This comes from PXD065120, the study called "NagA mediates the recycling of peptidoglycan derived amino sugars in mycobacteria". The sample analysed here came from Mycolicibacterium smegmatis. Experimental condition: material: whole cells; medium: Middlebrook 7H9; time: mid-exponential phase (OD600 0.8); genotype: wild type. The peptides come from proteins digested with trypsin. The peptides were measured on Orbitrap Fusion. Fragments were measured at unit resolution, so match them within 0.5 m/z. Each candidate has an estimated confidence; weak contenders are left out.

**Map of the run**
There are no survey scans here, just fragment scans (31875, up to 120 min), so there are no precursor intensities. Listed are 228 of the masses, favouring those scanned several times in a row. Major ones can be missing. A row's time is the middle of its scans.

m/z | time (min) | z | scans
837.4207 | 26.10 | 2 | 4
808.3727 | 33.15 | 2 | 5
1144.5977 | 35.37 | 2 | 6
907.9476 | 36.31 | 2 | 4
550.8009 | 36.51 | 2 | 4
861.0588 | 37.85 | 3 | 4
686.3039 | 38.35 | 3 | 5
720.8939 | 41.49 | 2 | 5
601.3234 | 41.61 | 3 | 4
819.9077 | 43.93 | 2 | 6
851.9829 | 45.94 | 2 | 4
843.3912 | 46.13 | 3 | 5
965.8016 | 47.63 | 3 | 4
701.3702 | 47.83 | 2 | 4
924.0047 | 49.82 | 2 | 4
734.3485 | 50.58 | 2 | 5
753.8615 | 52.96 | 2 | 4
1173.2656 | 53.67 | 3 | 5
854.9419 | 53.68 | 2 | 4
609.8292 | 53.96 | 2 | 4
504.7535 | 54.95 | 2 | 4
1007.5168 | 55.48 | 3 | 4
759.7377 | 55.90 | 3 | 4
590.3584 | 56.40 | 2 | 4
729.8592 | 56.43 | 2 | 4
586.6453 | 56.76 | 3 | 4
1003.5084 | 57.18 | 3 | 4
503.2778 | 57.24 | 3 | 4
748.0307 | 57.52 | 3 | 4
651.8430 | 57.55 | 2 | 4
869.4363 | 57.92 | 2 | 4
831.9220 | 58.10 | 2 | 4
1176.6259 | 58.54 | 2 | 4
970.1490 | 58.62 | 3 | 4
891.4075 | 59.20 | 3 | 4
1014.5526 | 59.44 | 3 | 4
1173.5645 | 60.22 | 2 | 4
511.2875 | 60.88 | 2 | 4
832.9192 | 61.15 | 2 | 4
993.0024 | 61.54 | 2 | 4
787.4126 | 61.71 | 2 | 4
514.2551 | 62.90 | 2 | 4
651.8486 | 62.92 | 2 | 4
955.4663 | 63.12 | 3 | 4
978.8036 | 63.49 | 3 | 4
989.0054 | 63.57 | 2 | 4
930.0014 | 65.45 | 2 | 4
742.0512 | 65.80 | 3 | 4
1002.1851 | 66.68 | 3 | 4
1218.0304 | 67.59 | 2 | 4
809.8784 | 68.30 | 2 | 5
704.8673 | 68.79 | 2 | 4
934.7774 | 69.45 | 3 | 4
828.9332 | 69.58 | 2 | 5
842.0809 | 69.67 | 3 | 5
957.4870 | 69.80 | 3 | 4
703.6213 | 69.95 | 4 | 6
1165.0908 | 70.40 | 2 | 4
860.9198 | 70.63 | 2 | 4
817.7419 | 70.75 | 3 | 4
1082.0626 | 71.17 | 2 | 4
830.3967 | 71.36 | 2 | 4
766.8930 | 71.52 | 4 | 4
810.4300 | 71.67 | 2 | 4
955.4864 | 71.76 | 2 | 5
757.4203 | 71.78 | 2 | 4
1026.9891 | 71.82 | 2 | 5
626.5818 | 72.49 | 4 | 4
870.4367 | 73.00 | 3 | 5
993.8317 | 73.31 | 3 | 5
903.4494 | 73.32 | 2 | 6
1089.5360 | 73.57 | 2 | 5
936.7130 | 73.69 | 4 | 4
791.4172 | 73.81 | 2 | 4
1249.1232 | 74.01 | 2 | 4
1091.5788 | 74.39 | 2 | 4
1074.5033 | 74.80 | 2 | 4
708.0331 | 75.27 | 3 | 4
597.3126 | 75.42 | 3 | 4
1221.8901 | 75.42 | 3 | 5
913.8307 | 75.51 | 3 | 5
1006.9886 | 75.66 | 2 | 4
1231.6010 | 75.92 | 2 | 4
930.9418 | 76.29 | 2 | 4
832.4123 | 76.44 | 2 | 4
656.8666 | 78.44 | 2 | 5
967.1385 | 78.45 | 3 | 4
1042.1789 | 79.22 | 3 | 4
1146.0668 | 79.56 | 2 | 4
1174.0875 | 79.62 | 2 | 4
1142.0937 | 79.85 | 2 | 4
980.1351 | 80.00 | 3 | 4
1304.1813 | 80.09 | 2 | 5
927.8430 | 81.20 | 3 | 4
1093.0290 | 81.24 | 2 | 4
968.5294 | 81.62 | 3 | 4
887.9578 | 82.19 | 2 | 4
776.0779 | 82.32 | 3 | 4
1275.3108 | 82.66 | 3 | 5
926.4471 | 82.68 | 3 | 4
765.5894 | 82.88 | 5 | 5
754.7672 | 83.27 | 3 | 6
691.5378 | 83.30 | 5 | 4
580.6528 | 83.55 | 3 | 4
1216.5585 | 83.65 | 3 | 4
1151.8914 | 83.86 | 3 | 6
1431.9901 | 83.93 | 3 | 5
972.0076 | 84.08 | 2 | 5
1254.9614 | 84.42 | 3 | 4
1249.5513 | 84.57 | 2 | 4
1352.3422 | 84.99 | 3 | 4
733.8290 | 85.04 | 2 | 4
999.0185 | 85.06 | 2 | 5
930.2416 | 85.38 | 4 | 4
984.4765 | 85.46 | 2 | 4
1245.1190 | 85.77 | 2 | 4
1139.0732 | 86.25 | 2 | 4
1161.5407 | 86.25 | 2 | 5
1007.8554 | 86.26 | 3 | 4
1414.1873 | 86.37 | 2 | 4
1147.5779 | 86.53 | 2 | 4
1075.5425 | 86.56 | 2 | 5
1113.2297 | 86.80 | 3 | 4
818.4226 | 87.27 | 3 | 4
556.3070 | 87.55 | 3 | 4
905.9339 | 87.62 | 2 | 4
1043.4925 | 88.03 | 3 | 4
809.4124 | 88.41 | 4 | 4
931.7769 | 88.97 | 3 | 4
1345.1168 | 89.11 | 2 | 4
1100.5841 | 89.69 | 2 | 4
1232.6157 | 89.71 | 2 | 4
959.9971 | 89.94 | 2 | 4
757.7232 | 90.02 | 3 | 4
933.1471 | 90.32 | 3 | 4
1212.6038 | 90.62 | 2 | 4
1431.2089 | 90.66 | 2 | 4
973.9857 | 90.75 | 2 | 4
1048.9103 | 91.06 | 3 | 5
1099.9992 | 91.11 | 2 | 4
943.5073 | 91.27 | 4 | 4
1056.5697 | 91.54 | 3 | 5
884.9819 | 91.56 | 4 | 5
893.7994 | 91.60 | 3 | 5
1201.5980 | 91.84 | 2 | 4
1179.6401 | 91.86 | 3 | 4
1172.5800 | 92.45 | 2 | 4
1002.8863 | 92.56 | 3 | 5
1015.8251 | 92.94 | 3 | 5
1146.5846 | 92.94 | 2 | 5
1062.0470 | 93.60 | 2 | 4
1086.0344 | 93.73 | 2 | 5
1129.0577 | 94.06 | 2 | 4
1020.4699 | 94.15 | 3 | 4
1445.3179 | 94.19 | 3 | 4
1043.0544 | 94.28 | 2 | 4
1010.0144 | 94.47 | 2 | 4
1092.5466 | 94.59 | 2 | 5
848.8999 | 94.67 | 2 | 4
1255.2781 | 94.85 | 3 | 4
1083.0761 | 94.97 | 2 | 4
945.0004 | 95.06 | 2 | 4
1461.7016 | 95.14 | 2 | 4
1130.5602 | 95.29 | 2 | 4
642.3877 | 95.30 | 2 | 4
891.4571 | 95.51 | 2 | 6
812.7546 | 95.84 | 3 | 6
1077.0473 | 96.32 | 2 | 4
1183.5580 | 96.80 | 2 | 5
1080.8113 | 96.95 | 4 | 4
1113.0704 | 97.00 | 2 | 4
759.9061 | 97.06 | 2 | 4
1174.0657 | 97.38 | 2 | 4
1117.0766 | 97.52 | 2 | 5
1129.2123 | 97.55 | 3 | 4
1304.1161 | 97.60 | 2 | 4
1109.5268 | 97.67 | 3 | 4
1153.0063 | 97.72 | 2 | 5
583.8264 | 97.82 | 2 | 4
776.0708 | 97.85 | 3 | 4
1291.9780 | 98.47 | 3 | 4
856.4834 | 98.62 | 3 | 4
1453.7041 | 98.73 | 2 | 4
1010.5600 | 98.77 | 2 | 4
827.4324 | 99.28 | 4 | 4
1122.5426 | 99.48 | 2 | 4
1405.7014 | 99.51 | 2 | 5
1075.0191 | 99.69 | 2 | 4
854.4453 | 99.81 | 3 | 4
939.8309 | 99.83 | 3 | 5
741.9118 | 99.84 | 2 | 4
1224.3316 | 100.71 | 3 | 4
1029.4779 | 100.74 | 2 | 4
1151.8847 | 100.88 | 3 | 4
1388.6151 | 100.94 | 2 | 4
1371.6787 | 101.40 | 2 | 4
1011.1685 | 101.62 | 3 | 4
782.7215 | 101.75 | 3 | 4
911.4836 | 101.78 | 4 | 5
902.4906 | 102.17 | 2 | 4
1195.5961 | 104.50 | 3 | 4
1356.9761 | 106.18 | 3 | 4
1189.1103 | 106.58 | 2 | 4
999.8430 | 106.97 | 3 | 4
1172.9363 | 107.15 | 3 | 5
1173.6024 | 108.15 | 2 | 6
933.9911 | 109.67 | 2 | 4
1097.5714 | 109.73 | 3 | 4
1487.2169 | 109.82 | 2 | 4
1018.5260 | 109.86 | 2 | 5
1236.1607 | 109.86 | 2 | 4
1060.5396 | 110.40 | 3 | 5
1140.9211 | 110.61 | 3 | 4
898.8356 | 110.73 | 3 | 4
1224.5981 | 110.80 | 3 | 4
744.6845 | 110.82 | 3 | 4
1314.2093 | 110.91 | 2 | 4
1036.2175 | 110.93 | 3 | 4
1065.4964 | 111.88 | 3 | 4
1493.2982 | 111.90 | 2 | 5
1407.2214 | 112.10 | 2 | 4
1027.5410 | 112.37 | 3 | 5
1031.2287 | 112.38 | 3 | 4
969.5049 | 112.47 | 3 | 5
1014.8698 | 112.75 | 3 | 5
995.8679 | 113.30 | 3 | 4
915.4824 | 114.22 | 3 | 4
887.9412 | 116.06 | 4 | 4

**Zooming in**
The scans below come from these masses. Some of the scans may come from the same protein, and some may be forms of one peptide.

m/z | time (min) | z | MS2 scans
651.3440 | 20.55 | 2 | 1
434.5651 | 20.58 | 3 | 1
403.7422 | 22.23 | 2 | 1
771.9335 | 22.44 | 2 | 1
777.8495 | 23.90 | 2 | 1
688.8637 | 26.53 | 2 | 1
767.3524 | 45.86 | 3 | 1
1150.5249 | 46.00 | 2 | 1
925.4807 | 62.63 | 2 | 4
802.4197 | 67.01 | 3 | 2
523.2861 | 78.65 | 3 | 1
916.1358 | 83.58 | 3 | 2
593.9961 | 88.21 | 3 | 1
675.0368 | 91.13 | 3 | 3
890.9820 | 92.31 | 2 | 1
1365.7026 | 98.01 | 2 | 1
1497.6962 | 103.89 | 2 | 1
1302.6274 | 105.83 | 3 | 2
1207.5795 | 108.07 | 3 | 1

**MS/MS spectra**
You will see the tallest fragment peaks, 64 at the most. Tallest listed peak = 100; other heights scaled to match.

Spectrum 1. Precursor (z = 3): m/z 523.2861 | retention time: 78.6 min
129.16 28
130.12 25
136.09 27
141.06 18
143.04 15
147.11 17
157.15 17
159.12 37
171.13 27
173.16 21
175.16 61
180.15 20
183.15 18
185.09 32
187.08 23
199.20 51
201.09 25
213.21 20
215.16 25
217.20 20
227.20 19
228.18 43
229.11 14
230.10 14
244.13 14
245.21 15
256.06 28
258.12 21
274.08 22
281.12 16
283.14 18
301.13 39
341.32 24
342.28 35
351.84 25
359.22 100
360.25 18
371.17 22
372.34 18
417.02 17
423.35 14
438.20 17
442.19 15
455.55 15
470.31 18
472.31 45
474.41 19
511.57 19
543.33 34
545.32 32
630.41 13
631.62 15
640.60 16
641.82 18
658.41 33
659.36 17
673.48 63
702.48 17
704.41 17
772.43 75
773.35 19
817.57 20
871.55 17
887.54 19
Annotated peaks:
359.22: y3
772.43: y7
175.16: y1
472.31: y4
228.18: b3
543.33: y5
658.41: y6
129.16: b2
341.32: b4 or y3-H2O
180.15: y3++
773.35: y7 M+1
470.31: b5
360.25: y3 M+1
157.15: y1-H2O
659.36: y6 M+1
871.55: y8
244.13: y2-H2O
Candidate: GAVLEQVVNDALPSR, 99%

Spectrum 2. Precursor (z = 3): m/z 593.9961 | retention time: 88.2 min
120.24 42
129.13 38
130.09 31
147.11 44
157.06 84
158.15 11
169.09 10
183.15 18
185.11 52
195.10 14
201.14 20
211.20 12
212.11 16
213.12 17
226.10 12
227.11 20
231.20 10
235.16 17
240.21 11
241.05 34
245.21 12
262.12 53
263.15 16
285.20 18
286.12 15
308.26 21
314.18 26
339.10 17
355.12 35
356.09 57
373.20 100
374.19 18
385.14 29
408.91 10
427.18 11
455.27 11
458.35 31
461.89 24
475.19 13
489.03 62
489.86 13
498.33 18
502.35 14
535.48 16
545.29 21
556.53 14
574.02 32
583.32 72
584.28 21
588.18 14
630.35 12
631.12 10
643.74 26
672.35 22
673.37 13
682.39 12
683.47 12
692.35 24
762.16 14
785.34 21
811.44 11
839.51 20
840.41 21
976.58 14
Annotated peaks:
373.20: y3
157.06: a2
583.32: y5
185.11: b2
147.11: y1
129.13: y1-H2O
385.14: b4
314.18: b3
584.28: y5 M+1
498.33: b5
374.19: y3 M+1
588.18: parent-H2O+++
682.39: y6
811.44: y7
Candidate: AIEALLEQTEVPLPEK, 99%

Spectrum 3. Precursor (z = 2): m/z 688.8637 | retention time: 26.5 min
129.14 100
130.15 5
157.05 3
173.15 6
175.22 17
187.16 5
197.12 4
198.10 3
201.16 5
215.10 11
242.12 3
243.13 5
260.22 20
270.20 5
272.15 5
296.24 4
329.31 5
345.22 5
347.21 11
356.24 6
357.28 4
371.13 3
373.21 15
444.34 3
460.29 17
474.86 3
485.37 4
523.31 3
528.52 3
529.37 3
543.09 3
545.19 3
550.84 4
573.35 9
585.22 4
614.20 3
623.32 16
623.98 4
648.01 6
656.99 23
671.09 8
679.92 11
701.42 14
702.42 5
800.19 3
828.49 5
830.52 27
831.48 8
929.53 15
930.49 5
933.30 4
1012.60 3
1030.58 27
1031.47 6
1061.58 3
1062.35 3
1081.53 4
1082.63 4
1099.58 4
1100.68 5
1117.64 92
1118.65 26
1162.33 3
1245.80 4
Annotated peaks:
1117.64: y10
830.52: y7
1030.58: y9
1118.65: y10 M+1
260.22: b2
175.22: y1
460.29: y4
623.32: y11++
373.21: y3
929.53: y8
701.42: y6
679.92: parent-H2O++
347.21: b3
573.35: y5
831.48: y7 M+1
356.24: y3-NH3
1031.47: y9 M+1
1100.68: y10-NH3
930.49: y8 M+1
702.42: y6 M+1
243.13: b2-NH3
329.31: b3-H2O
1245.80: y11
1099.58: y10-H2O
157.05: y1-H2O
242.12: b2-H2O
1012.60: y9-H2O
Candidate: MKSTVEQLSPTR, 99%

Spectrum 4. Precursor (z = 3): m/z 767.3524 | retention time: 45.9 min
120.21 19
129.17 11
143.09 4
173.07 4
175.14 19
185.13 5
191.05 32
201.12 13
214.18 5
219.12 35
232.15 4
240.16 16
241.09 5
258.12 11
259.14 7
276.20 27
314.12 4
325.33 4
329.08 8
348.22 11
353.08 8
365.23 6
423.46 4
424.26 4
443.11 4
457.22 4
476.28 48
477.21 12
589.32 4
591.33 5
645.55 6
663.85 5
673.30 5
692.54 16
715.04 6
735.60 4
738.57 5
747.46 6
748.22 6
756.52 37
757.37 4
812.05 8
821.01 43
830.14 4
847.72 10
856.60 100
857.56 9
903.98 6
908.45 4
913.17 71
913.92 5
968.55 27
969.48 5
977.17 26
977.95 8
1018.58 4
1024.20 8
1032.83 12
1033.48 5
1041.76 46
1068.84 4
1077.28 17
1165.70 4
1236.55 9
Annotated peaks:
856.60: y15++
913.17: y16++ or b16++
476.28: y4 or b4
1041.76: y18++
821.01: y14++
756.52: y13++
219.12: b2
191.05: a2
276.20: y2
977.17: y17++
175.14: y1
1077.28: y19++
692.54: y12++
201.12: b2-H2O
348.22: b3
258.12: y2-H2O
812.05: y14-H2O++
747.46: y13-H2O++
591.33: y5
663.85: y11++
589.32: b5
Candidate: FAEQLAEQGSSREEFDAETR, 99%

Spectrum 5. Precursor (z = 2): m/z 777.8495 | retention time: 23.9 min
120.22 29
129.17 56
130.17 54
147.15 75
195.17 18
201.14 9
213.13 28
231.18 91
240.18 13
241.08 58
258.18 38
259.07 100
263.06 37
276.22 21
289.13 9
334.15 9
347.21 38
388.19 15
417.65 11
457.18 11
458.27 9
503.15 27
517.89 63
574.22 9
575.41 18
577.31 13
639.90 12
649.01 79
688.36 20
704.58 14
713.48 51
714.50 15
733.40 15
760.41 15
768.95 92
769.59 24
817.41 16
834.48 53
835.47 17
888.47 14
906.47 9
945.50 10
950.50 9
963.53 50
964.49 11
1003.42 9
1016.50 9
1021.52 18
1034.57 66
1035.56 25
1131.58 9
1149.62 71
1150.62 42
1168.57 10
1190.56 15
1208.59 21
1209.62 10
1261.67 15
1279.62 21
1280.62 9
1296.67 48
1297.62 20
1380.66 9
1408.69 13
Annotated peaks:
259.07: b2
768.95: parent-H2O++
231.18: a2
649.01: y11++
147.15: y1
1149.62: y10
1034.57: y9
517.89: y9++
241.08: b2-H2O
129.17: y1-H2O
834.48: y7
713.48: y12++
963.53: y8
1296.67: y11
1150.62: y10 M+1
258.18: y2-H2O
347.21: y3
120.22: immonium F
503.15: b4-H2O
1035.56: y9 M+1
1279.62: b11
1208.59: b10
276.22: y2
1297.62: y11 M+1
575.41: y10++
835.47: y7 M+1
817.41: y7-NH3
1190.56: b10-H2O
733.40: y6
1261.67: b11-H2O
388.19: b3-H2O
577.31: y5
1408.69: b12
964.49: y8 M+1
1209.62: b10 M+1
945.50: y8-H2O
574.22: b5-H2O
1280.62: b11 M+1
1380.66: a12
950.50: a8
1131.58: y10-H2O
Candidate: EEFDAETRTEAEK, 99%

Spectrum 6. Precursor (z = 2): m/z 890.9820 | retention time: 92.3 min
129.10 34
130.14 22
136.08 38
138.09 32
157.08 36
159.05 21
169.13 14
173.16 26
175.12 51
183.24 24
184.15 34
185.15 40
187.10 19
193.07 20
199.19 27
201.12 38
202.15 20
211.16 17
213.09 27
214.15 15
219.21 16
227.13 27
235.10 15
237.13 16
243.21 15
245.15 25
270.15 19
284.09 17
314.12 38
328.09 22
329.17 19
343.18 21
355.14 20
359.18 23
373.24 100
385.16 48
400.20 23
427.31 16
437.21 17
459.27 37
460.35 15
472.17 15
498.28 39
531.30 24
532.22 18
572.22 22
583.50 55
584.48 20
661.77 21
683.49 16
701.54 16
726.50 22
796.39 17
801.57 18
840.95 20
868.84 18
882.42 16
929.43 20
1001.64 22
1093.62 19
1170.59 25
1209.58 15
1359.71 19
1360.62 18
Relative to scan 2, this peptide measures about 0.98 Da heavier. Recurring here: scan 2's b2, b3, b4, b5, y3 and y5.
Annotated peaks:
373.24: y3
583.50: y5
385.16: b4
185.15: b2
498.28: b5
314.12: b3
157.08: a2
129.10: y1-H2O
1170.59: y10
584.48: y5 M+1
Candidate: AIEALLEQ[+0.9840]TEVPLPEK, 75%

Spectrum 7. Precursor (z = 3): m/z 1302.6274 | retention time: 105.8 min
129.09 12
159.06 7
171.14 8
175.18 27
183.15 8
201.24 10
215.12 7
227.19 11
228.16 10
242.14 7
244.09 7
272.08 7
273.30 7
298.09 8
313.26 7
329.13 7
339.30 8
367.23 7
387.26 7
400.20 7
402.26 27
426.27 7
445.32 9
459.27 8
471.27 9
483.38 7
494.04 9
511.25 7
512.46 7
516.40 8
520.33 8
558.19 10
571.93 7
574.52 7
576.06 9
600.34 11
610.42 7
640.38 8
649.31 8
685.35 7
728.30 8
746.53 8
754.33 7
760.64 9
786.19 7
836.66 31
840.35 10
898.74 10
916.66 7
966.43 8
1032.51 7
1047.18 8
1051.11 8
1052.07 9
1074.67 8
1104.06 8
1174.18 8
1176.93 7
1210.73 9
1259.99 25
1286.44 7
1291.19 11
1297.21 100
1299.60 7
Annotated peaks:
836.66: y14++
402.26: y3
175.18: y1
1259.99: y32+++
600.34: y10++
1210.73: b10
1074.67: y18-H2O++
746.53: y19+++
966.43: b8
387.26: a3
754.33: b6
786.19: y13++
313.26: b5++
426.27: b7++
511.25: b4-NH3
Candidate: ERELPEPDDEFAQLASEYDTIEELRNSLVDQVR, 90%

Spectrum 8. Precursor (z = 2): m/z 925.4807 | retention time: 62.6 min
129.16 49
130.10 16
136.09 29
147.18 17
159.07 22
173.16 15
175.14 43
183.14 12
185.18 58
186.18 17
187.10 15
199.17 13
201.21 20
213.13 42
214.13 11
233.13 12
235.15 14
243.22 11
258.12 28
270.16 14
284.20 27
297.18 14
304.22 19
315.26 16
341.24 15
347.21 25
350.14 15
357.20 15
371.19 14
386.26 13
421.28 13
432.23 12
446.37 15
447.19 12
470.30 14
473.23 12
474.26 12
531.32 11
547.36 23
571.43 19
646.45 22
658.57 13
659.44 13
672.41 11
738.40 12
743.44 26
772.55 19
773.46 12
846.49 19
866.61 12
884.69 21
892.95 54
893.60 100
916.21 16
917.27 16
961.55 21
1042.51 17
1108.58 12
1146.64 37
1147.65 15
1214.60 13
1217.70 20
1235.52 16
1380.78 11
Annotated peaks:
185.18: a2
129.16: y1-H2O
213.13: b2
1146.64: y11
136.09: immonium Y
284.20: b3
743.44: b8-H2O
347.21: y3
547.36: y5
646.45: y6
961.55: y9
1217.70: y12
846.49: y8
147.18: y1
446.37: y4
1147.65: y11 M+1
341.24: b4
470.30: b5
1380.78: y13
Candidate: LVAGEYAGQDAEVTVTVK, 99%

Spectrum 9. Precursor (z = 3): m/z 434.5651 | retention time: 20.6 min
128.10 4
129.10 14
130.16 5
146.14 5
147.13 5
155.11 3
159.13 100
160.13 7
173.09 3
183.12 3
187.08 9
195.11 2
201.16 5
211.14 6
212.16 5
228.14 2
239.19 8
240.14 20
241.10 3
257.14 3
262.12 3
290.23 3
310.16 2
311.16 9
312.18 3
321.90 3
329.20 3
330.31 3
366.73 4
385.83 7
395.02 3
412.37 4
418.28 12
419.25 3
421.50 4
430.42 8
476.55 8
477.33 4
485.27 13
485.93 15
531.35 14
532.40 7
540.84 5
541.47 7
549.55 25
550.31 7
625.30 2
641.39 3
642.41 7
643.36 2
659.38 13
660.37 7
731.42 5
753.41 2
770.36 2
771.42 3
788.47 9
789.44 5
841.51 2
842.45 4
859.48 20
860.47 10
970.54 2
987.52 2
Annotated peaks:
159.13: a2
549.55: y9-H2O++
859.48: y7
531.35: y4
129.10: y1-H2O
659.38: y5
485.27: y8-H2O++
418.28: y3
860.47: y7 M+1
788.47: y6
187.08: b2
430.42: y7++
660.37: y5 M+1
789.44: y6 M+1
419.25: y3 M+1
262.12: y2
771.42: b7
625.30: b6-H2O
987.52: y8
841.51: y7-H2O
753.41: b7-H2O
Candidate: SVQQAEQIRDK, 99%

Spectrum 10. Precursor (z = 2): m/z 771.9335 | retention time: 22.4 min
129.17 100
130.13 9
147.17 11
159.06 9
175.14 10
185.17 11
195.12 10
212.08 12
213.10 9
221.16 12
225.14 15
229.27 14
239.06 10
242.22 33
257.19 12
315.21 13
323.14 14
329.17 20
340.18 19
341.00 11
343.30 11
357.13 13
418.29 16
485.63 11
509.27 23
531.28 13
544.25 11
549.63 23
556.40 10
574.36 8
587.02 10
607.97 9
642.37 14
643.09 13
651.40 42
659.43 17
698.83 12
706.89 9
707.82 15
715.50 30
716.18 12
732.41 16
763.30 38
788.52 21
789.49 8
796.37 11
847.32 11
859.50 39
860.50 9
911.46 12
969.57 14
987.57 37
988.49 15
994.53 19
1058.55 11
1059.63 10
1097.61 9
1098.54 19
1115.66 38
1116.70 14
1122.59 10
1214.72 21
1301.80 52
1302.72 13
Against scan 9, the neutral mass is about 241.18 Da heavier. Recurring here: scan 9's y3, y4, y5, y6, y7 and y8.
Annotated peaks:
129.17: y1-H2O
1301.80: y11
651.40: y11++
859.50: y7
763.30: parent-H2O++
1115.66: y9
987.57: y8
242.22: b2
715.50: y12++
788.52: y6
1214.72: y10
329.17: b3
994.53: b9-H2O
659.43: y5
418.29: y3
988.49: y8 M+1
225.14: b2-NH3
1116.70: y9 M+1
969.57: y8-H2O
642.37: y5-NH3 or y11-H2O++
1302.72: y11 M+1
531.28: y4
147.17: y1
556.40: b5
860.50: y7 M+1
607.97: y10++
789.49: y6 M+1
Candidate: LKSVQQAEQIRDK, 99%

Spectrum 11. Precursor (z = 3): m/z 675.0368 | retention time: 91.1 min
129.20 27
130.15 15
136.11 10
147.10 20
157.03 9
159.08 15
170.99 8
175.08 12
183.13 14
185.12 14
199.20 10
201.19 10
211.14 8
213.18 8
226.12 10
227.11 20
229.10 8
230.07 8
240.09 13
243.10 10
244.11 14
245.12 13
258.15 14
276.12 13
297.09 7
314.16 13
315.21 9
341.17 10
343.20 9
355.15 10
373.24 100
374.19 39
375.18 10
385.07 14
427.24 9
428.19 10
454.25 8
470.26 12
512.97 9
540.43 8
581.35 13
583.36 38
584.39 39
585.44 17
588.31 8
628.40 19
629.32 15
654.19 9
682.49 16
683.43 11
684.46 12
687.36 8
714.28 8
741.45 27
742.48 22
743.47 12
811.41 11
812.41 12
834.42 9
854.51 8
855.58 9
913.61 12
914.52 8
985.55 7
Compared with scan 2, the neutral mass is about 243.12 Da heavier. Shared peaks include that scan's y1, y3, y5, y6 and y7. Moved by the same mass: scan 2's b2 to 428.19 (b4 here), b4 to 628.40 (b6 here), b5 to 741.45 (b7 here).
Annotated peaks:
373.24: y3
583.36: y5
741.45: b7
147.10: y1
227.11: b2-NH3
628.40: b6
682.49: y6
244.11: b2
258.15: y2-H2O
276.12: y2
811.41: y7
428.19: b4
226.12: b2-H2O
854.51: b8
297.09: b3-H2O
Candidate: DKAIEALLEQTEVPLPEK, 99%

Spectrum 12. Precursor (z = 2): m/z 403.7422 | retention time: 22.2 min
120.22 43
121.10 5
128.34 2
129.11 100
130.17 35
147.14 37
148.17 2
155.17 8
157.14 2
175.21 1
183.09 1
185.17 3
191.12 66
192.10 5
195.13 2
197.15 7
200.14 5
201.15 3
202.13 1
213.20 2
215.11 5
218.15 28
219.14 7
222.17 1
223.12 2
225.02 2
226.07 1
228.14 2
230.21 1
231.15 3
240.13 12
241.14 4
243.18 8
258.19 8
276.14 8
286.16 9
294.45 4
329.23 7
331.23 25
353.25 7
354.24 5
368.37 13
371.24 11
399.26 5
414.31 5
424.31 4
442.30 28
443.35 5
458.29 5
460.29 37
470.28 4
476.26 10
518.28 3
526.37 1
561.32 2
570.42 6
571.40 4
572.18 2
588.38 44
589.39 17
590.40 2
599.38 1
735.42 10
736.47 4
Annotated peaks:
129.11: y1-H2O
191.12: a2
588.38: y5
120.22: immonium F
147.14: y1
460.29: y4
442.30: y4-H2O
218.15: y2
331.23: y3
589.39: b5
368.37: y6++
735.42: y6
476.26: b4
219.14: b2
329.23: b3-H2O
570.42: y5-H2O
200.14: y2-H2O
458.29: b4-H2O
736.47: y6 M+1
561.32: a5
590.40: b5 M+1
Candidate: AFKELAK, 99%

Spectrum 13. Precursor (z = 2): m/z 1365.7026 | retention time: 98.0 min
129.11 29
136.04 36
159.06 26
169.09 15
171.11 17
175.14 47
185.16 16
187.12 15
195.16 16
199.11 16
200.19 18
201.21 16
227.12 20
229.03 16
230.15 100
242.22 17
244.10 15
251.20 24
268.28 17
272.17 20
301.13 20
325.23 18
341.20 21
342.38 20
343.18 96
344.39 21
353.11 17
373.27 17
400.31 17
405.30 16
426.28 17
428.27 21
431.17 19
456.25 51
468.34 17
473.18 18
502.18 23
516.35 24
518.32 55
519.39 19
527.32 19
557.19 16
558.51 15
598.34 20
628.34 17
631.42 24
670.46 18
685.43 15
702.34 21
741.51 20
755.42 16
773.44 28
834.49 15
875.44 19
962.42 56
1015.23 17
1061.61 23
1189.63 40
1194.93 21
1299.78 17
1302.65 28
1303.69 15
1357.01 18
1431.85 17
Annotated peaks:
230.15: b2
343.18: b3
962.42: y8
518.32: y4
456.25: b4
175.14: y1
1189.63: y10
773.44: b7
1302.65: y11
1061.61: y9
702.34: b6
428.27: a4
875.44: y7
519.39: y4 M+1
1357.01: parent-H2O++
325.23: b3-H2O
1015.23: y18++
1299.78: b12
1431.85: y12
755.42: b7-H2O
405.30: y3
685.43: b6-NH3
1303.69: y11 M+1
Candidate: TQLLMDAVADKLEIQVSQNDLTER, 99%

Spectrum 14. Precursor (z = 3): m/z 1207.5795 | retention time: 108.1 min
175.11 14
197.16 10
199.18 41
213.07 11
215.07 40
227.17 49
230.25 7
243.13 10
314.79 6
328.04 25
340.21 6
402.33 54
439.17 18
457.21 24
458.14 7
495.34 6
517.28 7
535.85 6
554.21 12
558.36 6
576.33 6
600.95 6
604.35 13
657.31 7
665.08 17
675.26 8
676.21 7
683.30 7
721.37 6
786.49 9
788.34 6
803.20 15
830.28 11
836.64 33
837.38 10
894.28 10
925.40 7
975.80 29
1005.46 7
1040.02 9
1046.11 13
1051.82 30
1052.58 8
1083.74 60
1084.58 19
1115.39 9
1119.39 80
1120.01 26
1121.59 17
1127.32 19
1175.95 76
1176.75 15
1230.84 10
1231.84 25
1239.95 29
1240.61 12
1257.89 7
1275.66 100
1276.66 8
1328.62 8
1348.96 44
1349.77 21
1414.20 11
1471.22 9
Against scan 7, this peptide measures about 285.14 Da lighter. Recurring here: that scan's y1 and y3. Shifted by that mass: scan 7's b10 to 925.40 (b8 here).
Annotated peaks:
1119.39: y19++
1175.95: y20++
1083.74: y18++
402.33: y3
1348.96: y23++
215.07: a2
836.64: b15++ or y14++
1051.82: y27+++
975.80: y16++ or b17++
1239.95: y21++
1127.32: y29+++
665.08: y11++
175.11: y1
243.13: b2
894.28: y15++
1230.84: y21-H2O++
1115.39: a10
1040.02: y17++
1328.62: y11
517.28: y4
925.40: b8
340.21: b3
Candidate: ELPEPDDEFAQLASEYDTIEELRNSLVDQVR, 99%

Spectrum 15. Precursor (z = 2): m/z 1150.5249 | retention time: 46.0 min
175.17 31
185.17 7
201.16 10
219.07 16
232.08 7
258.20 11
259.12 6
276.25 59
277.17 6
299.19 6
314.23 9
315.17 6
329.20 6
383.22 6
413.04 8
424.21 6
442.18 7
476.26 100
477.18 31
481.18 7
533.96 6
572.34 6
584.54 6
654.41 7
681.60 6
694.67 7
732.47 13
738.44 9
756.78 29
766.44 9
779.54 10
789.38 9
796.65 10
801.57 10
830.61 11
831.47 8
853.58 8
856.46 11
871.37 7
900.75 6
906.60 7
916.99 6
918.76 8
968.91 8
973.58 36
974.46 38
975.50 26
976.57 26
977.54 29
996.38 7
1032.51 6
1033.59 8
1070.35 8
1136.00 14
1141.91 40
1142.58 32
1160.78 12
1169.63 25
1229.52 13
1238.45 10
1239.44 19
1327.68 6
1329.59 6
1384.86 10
Same neutral mass as scan 4, in a different charge state and at about the same time. The peaks in common include that scan's b2, y1, y2 and y15++.
Annotated peaks:
476.26: y4 or b4
276.25: y2
1141.91: parent-H2O++
974.46: b9
175.17: y1
975.50: b9 M+1
1239.44: y10
219.07: b2
258.20: y2-H2O
856.46: y15++
201.16: b2-H2O
789.38: b7
738.44: y6
1033.59: a10
996.38: y8
1032.51: y18-H2O++
572.34: b5-NH3
Candidate: FAEQLAEQGSSREEFDAETR, 99%

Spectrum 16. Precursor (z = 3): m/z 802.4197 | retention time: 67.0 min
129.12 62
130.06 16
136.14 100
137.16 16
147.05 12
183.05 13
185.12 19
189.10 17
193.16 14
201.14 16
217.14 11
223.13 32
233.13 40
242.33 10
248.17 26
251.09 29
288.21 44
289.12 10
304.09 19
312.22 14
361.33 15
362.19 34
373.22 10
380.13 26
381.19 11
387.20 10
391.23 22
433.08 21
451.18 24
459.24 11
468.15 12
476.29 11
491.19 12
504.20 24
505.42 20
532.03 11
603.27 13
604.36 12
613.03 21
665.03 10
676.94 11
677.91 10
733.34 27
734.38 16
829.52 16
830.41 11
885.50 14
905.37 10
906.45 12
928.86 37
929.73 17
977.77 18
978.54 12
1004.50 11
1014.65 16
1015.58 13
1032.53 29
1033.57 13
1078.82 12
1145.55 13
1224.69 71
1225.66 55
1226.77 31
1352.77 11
Annotated peaks:
136.14: immonium Y
1224.69: y11
129.12: y1-H2O
1225.66: y11 M+1
233.13: b2-H2O
928.86: y17++
362.19: b3-H2O
223.13: a2
251.09: b2
733.34: y13++
380.13: b3
248.17: y2
451.18: b4
433.08: b4-H2O
613.03: y11++
829.52: y7
1014.65: y9 or b19-NH3++
361.33: y3
603.27: y5
147.05: y1
676.94: y12++
1352.77: y12
830.41: y7 M+1
Candidate: YSEAVSTSDLKPLGQPEIEITK, 99%

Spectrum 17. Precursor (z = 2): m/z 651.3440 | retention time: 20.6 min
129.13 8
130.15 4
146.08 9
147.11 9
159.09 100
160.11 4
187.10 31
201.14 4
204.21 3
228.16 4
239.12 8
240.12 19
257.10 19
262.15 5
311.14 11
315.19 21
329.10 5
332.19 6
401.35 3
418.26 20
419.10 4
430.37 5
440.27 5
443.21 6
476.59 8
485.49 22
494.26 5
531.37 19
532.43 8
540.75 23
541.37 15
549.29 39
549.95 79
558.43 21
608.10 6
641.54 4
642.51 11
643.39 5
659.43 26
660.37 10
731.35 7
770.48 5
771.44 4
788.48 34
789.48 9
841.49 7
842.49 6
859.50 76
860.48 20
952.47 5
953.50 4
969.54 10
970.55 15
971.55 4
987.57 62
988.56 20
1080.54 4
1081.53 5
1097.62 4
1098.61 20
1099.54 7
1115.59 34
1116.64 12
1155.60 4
Same neutral mass as scan 9, at another charge and at about the same time. The peaks in common include that scan's y2, y3, y4, y5, y6, y7, y7++ and y8.
Annotated peaks:
159.09: a2
859.50: y7
987.57: y8
549.29: y9-H2O++
788.48: y6
1115.59: y9
187.10: b2
659.43: y5
485.49: y8-H2O++
558.43: y9++
315.19: b3
1098.61: y9-NH3
418.26: y3
988.56: y8 M+1
860.48: y7 M+1
531.37: y4
970.55: y8-NH3
1116.64: y9 M+1
642.51: parent-H2O++
660.37: y5 M+1
969.54: y8-H2O
789.48: y6 M+1
147.11: y1
129.13: y1-H2O
532.43: y4 M+1
1099.54: y9-NH3 M+1
841.49: y7-H2O
608.10: y10++
443.21: b4
770.48: y6-H2O
494.26: y8++
262.15: y2
430.37: y7++
971.55: y8-NH3 M+1
641.54: y5-H2O
419.10: y3 M+1
1155.60: b10
1097.62: y9-H2O
Candidate: SVQQAEQIRDK, 99%

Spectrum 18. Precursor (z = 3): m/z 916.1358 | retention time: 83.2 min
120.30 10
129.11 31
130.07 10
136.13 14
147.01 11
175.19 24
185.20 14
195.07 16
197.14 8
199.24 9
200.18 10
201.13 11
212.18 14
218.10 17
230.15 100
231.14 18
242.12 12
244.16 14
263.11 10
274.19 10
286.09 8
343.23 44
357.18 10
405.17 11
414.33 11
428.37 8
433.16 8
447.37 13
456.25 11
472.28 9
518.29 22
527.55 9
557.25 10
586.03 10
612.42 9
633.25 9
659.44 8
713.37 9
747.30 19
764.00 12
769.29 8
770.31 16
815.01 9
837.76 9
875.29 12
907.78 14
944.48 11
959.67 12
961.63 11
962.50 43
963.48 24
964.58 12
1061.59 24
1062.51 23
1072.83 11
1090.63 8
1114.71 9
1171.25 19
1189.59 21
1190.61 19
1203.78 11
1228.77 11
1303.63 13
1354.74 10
Compared with scan 13, the neutral mass is about 15.99 Da heavier. Shared peaks include scan 13's b3, b4, y1, y3, y4, y8, y9 and y10.
Annotated peaks:
230.15: b2
343.23: b3
962.50: y8
1061.59: y9
963.48: y8 M+1
175.19: y1
518.29: y4
1189.59: y10
1190.61: y10 M+1
747.30: y6
212.18: b2-H2O
1072.83: y19++
456.25: b4
944.48: y8-H2O
405.17: y3
633.25: y5
428.37: a4
Candidate: TQLLM[+15.9949]DAVADKLEIQVSQNDLTER, 99%

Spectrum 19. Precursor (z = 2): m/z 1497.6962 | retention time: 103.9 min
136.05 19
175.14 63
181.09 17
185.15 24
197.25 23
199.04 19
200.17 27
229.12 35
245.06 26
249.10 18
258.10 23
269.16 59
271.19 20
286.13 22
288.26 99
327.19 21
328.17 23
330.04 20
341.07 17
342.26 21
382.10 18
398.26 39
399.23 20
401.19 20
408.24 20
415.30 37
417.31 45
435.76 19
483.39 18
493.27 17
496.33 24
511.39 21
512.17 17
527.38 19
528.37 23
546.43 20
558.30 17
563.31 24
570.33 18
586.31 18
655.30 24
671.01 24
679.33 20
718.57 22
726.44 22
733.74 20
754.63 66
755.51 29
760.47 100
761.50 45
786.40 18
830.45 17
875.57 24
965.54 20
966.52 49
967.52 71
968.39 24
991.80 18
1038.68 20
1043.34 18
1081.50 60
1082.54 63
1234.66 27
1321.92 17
Annotated peaks:
760.47: y6
288.26: y2
175.14: y1
1081.50: b9
269.16: b2-NH3
966.52: b8
417.31: y3
761.50: y6 M+1
398.26: b3-NH3
415.30: b3
875.57: y7
528.37: b4
726.44: a6
286.13: b2
511.39: b4-NH3
271.19: y2-NH3
546.43: y4
1038.68: y8
136.05: immonium Y
Candidate: ERELPEPDDEFAQLASEYDTIEELR, 99%

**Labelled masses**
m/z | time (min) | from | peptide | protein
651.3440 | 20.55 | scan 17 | SVQQAEQIRDK | tig
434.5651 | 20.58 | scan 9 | SVQQAEQIRDK | tig
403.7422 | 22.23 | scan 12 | AFKELAK | tig
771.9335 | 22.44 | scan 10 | LKSVQQAEQIRDK | tig
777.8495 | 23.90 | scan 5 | EEFDAETRTEAEK | tig
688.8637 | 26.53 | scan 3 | MKSTVEQLSPTR | tig
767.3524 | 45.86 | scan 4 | FAEQLAEQGSSREEFDAETR | tig
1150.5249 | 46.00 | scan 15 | FAEQLAEQGSSREEFDAETR | tig
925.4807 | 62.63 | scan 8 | LVAGEYAGQDAEVTVTVK | tig
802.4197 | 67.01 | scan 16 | YSEAVSTSDLKPLGQPEIEITK | tig
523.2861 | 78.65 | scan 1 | GAVLEQVVNDALPSR | tig
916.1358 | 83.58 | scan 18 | TQLLM[+15.9949]DAVADKLEIQVSQNDLTER | tig
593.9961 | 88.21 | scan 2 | AIEALLEQTEVPLPEK | tig
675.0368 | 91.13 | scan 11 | DKAIEALLEQTEVPLPEK | tig
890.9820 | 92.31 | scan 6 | AIEALLEQ[+0.9840]TEVPLPEK (uncertain) | tig, if the peptide is right
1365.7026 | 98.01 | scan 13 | TQLLMDAVADKLEIQVSQNDLTER | tig
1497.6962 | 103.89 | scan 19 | ERELPEPDDEFAQLASEYDTIEELR | tig
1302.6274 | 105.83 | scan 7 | ERELPEPDDEFAQLASEYDTIEELRNSLVDQVR | tig
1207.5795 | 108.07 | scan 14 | ELPEPDDEFAQLASEYDTIEELRNSLVDQVR | tig

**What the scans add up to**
- Scans 1, 2, 3, 4, 5, 7, 8, 9, 10, 11, 12, 13, 14, 15, 16, 17, 18 and 19: 15 peptides of Trigger factor (tig, A0R199). These scans cover residues 1-12, 31-37, 61-97, 218-235, 239-271, 273-301, 325-349 and 353-376 of its 469 residues. Scan 6 may belong here too.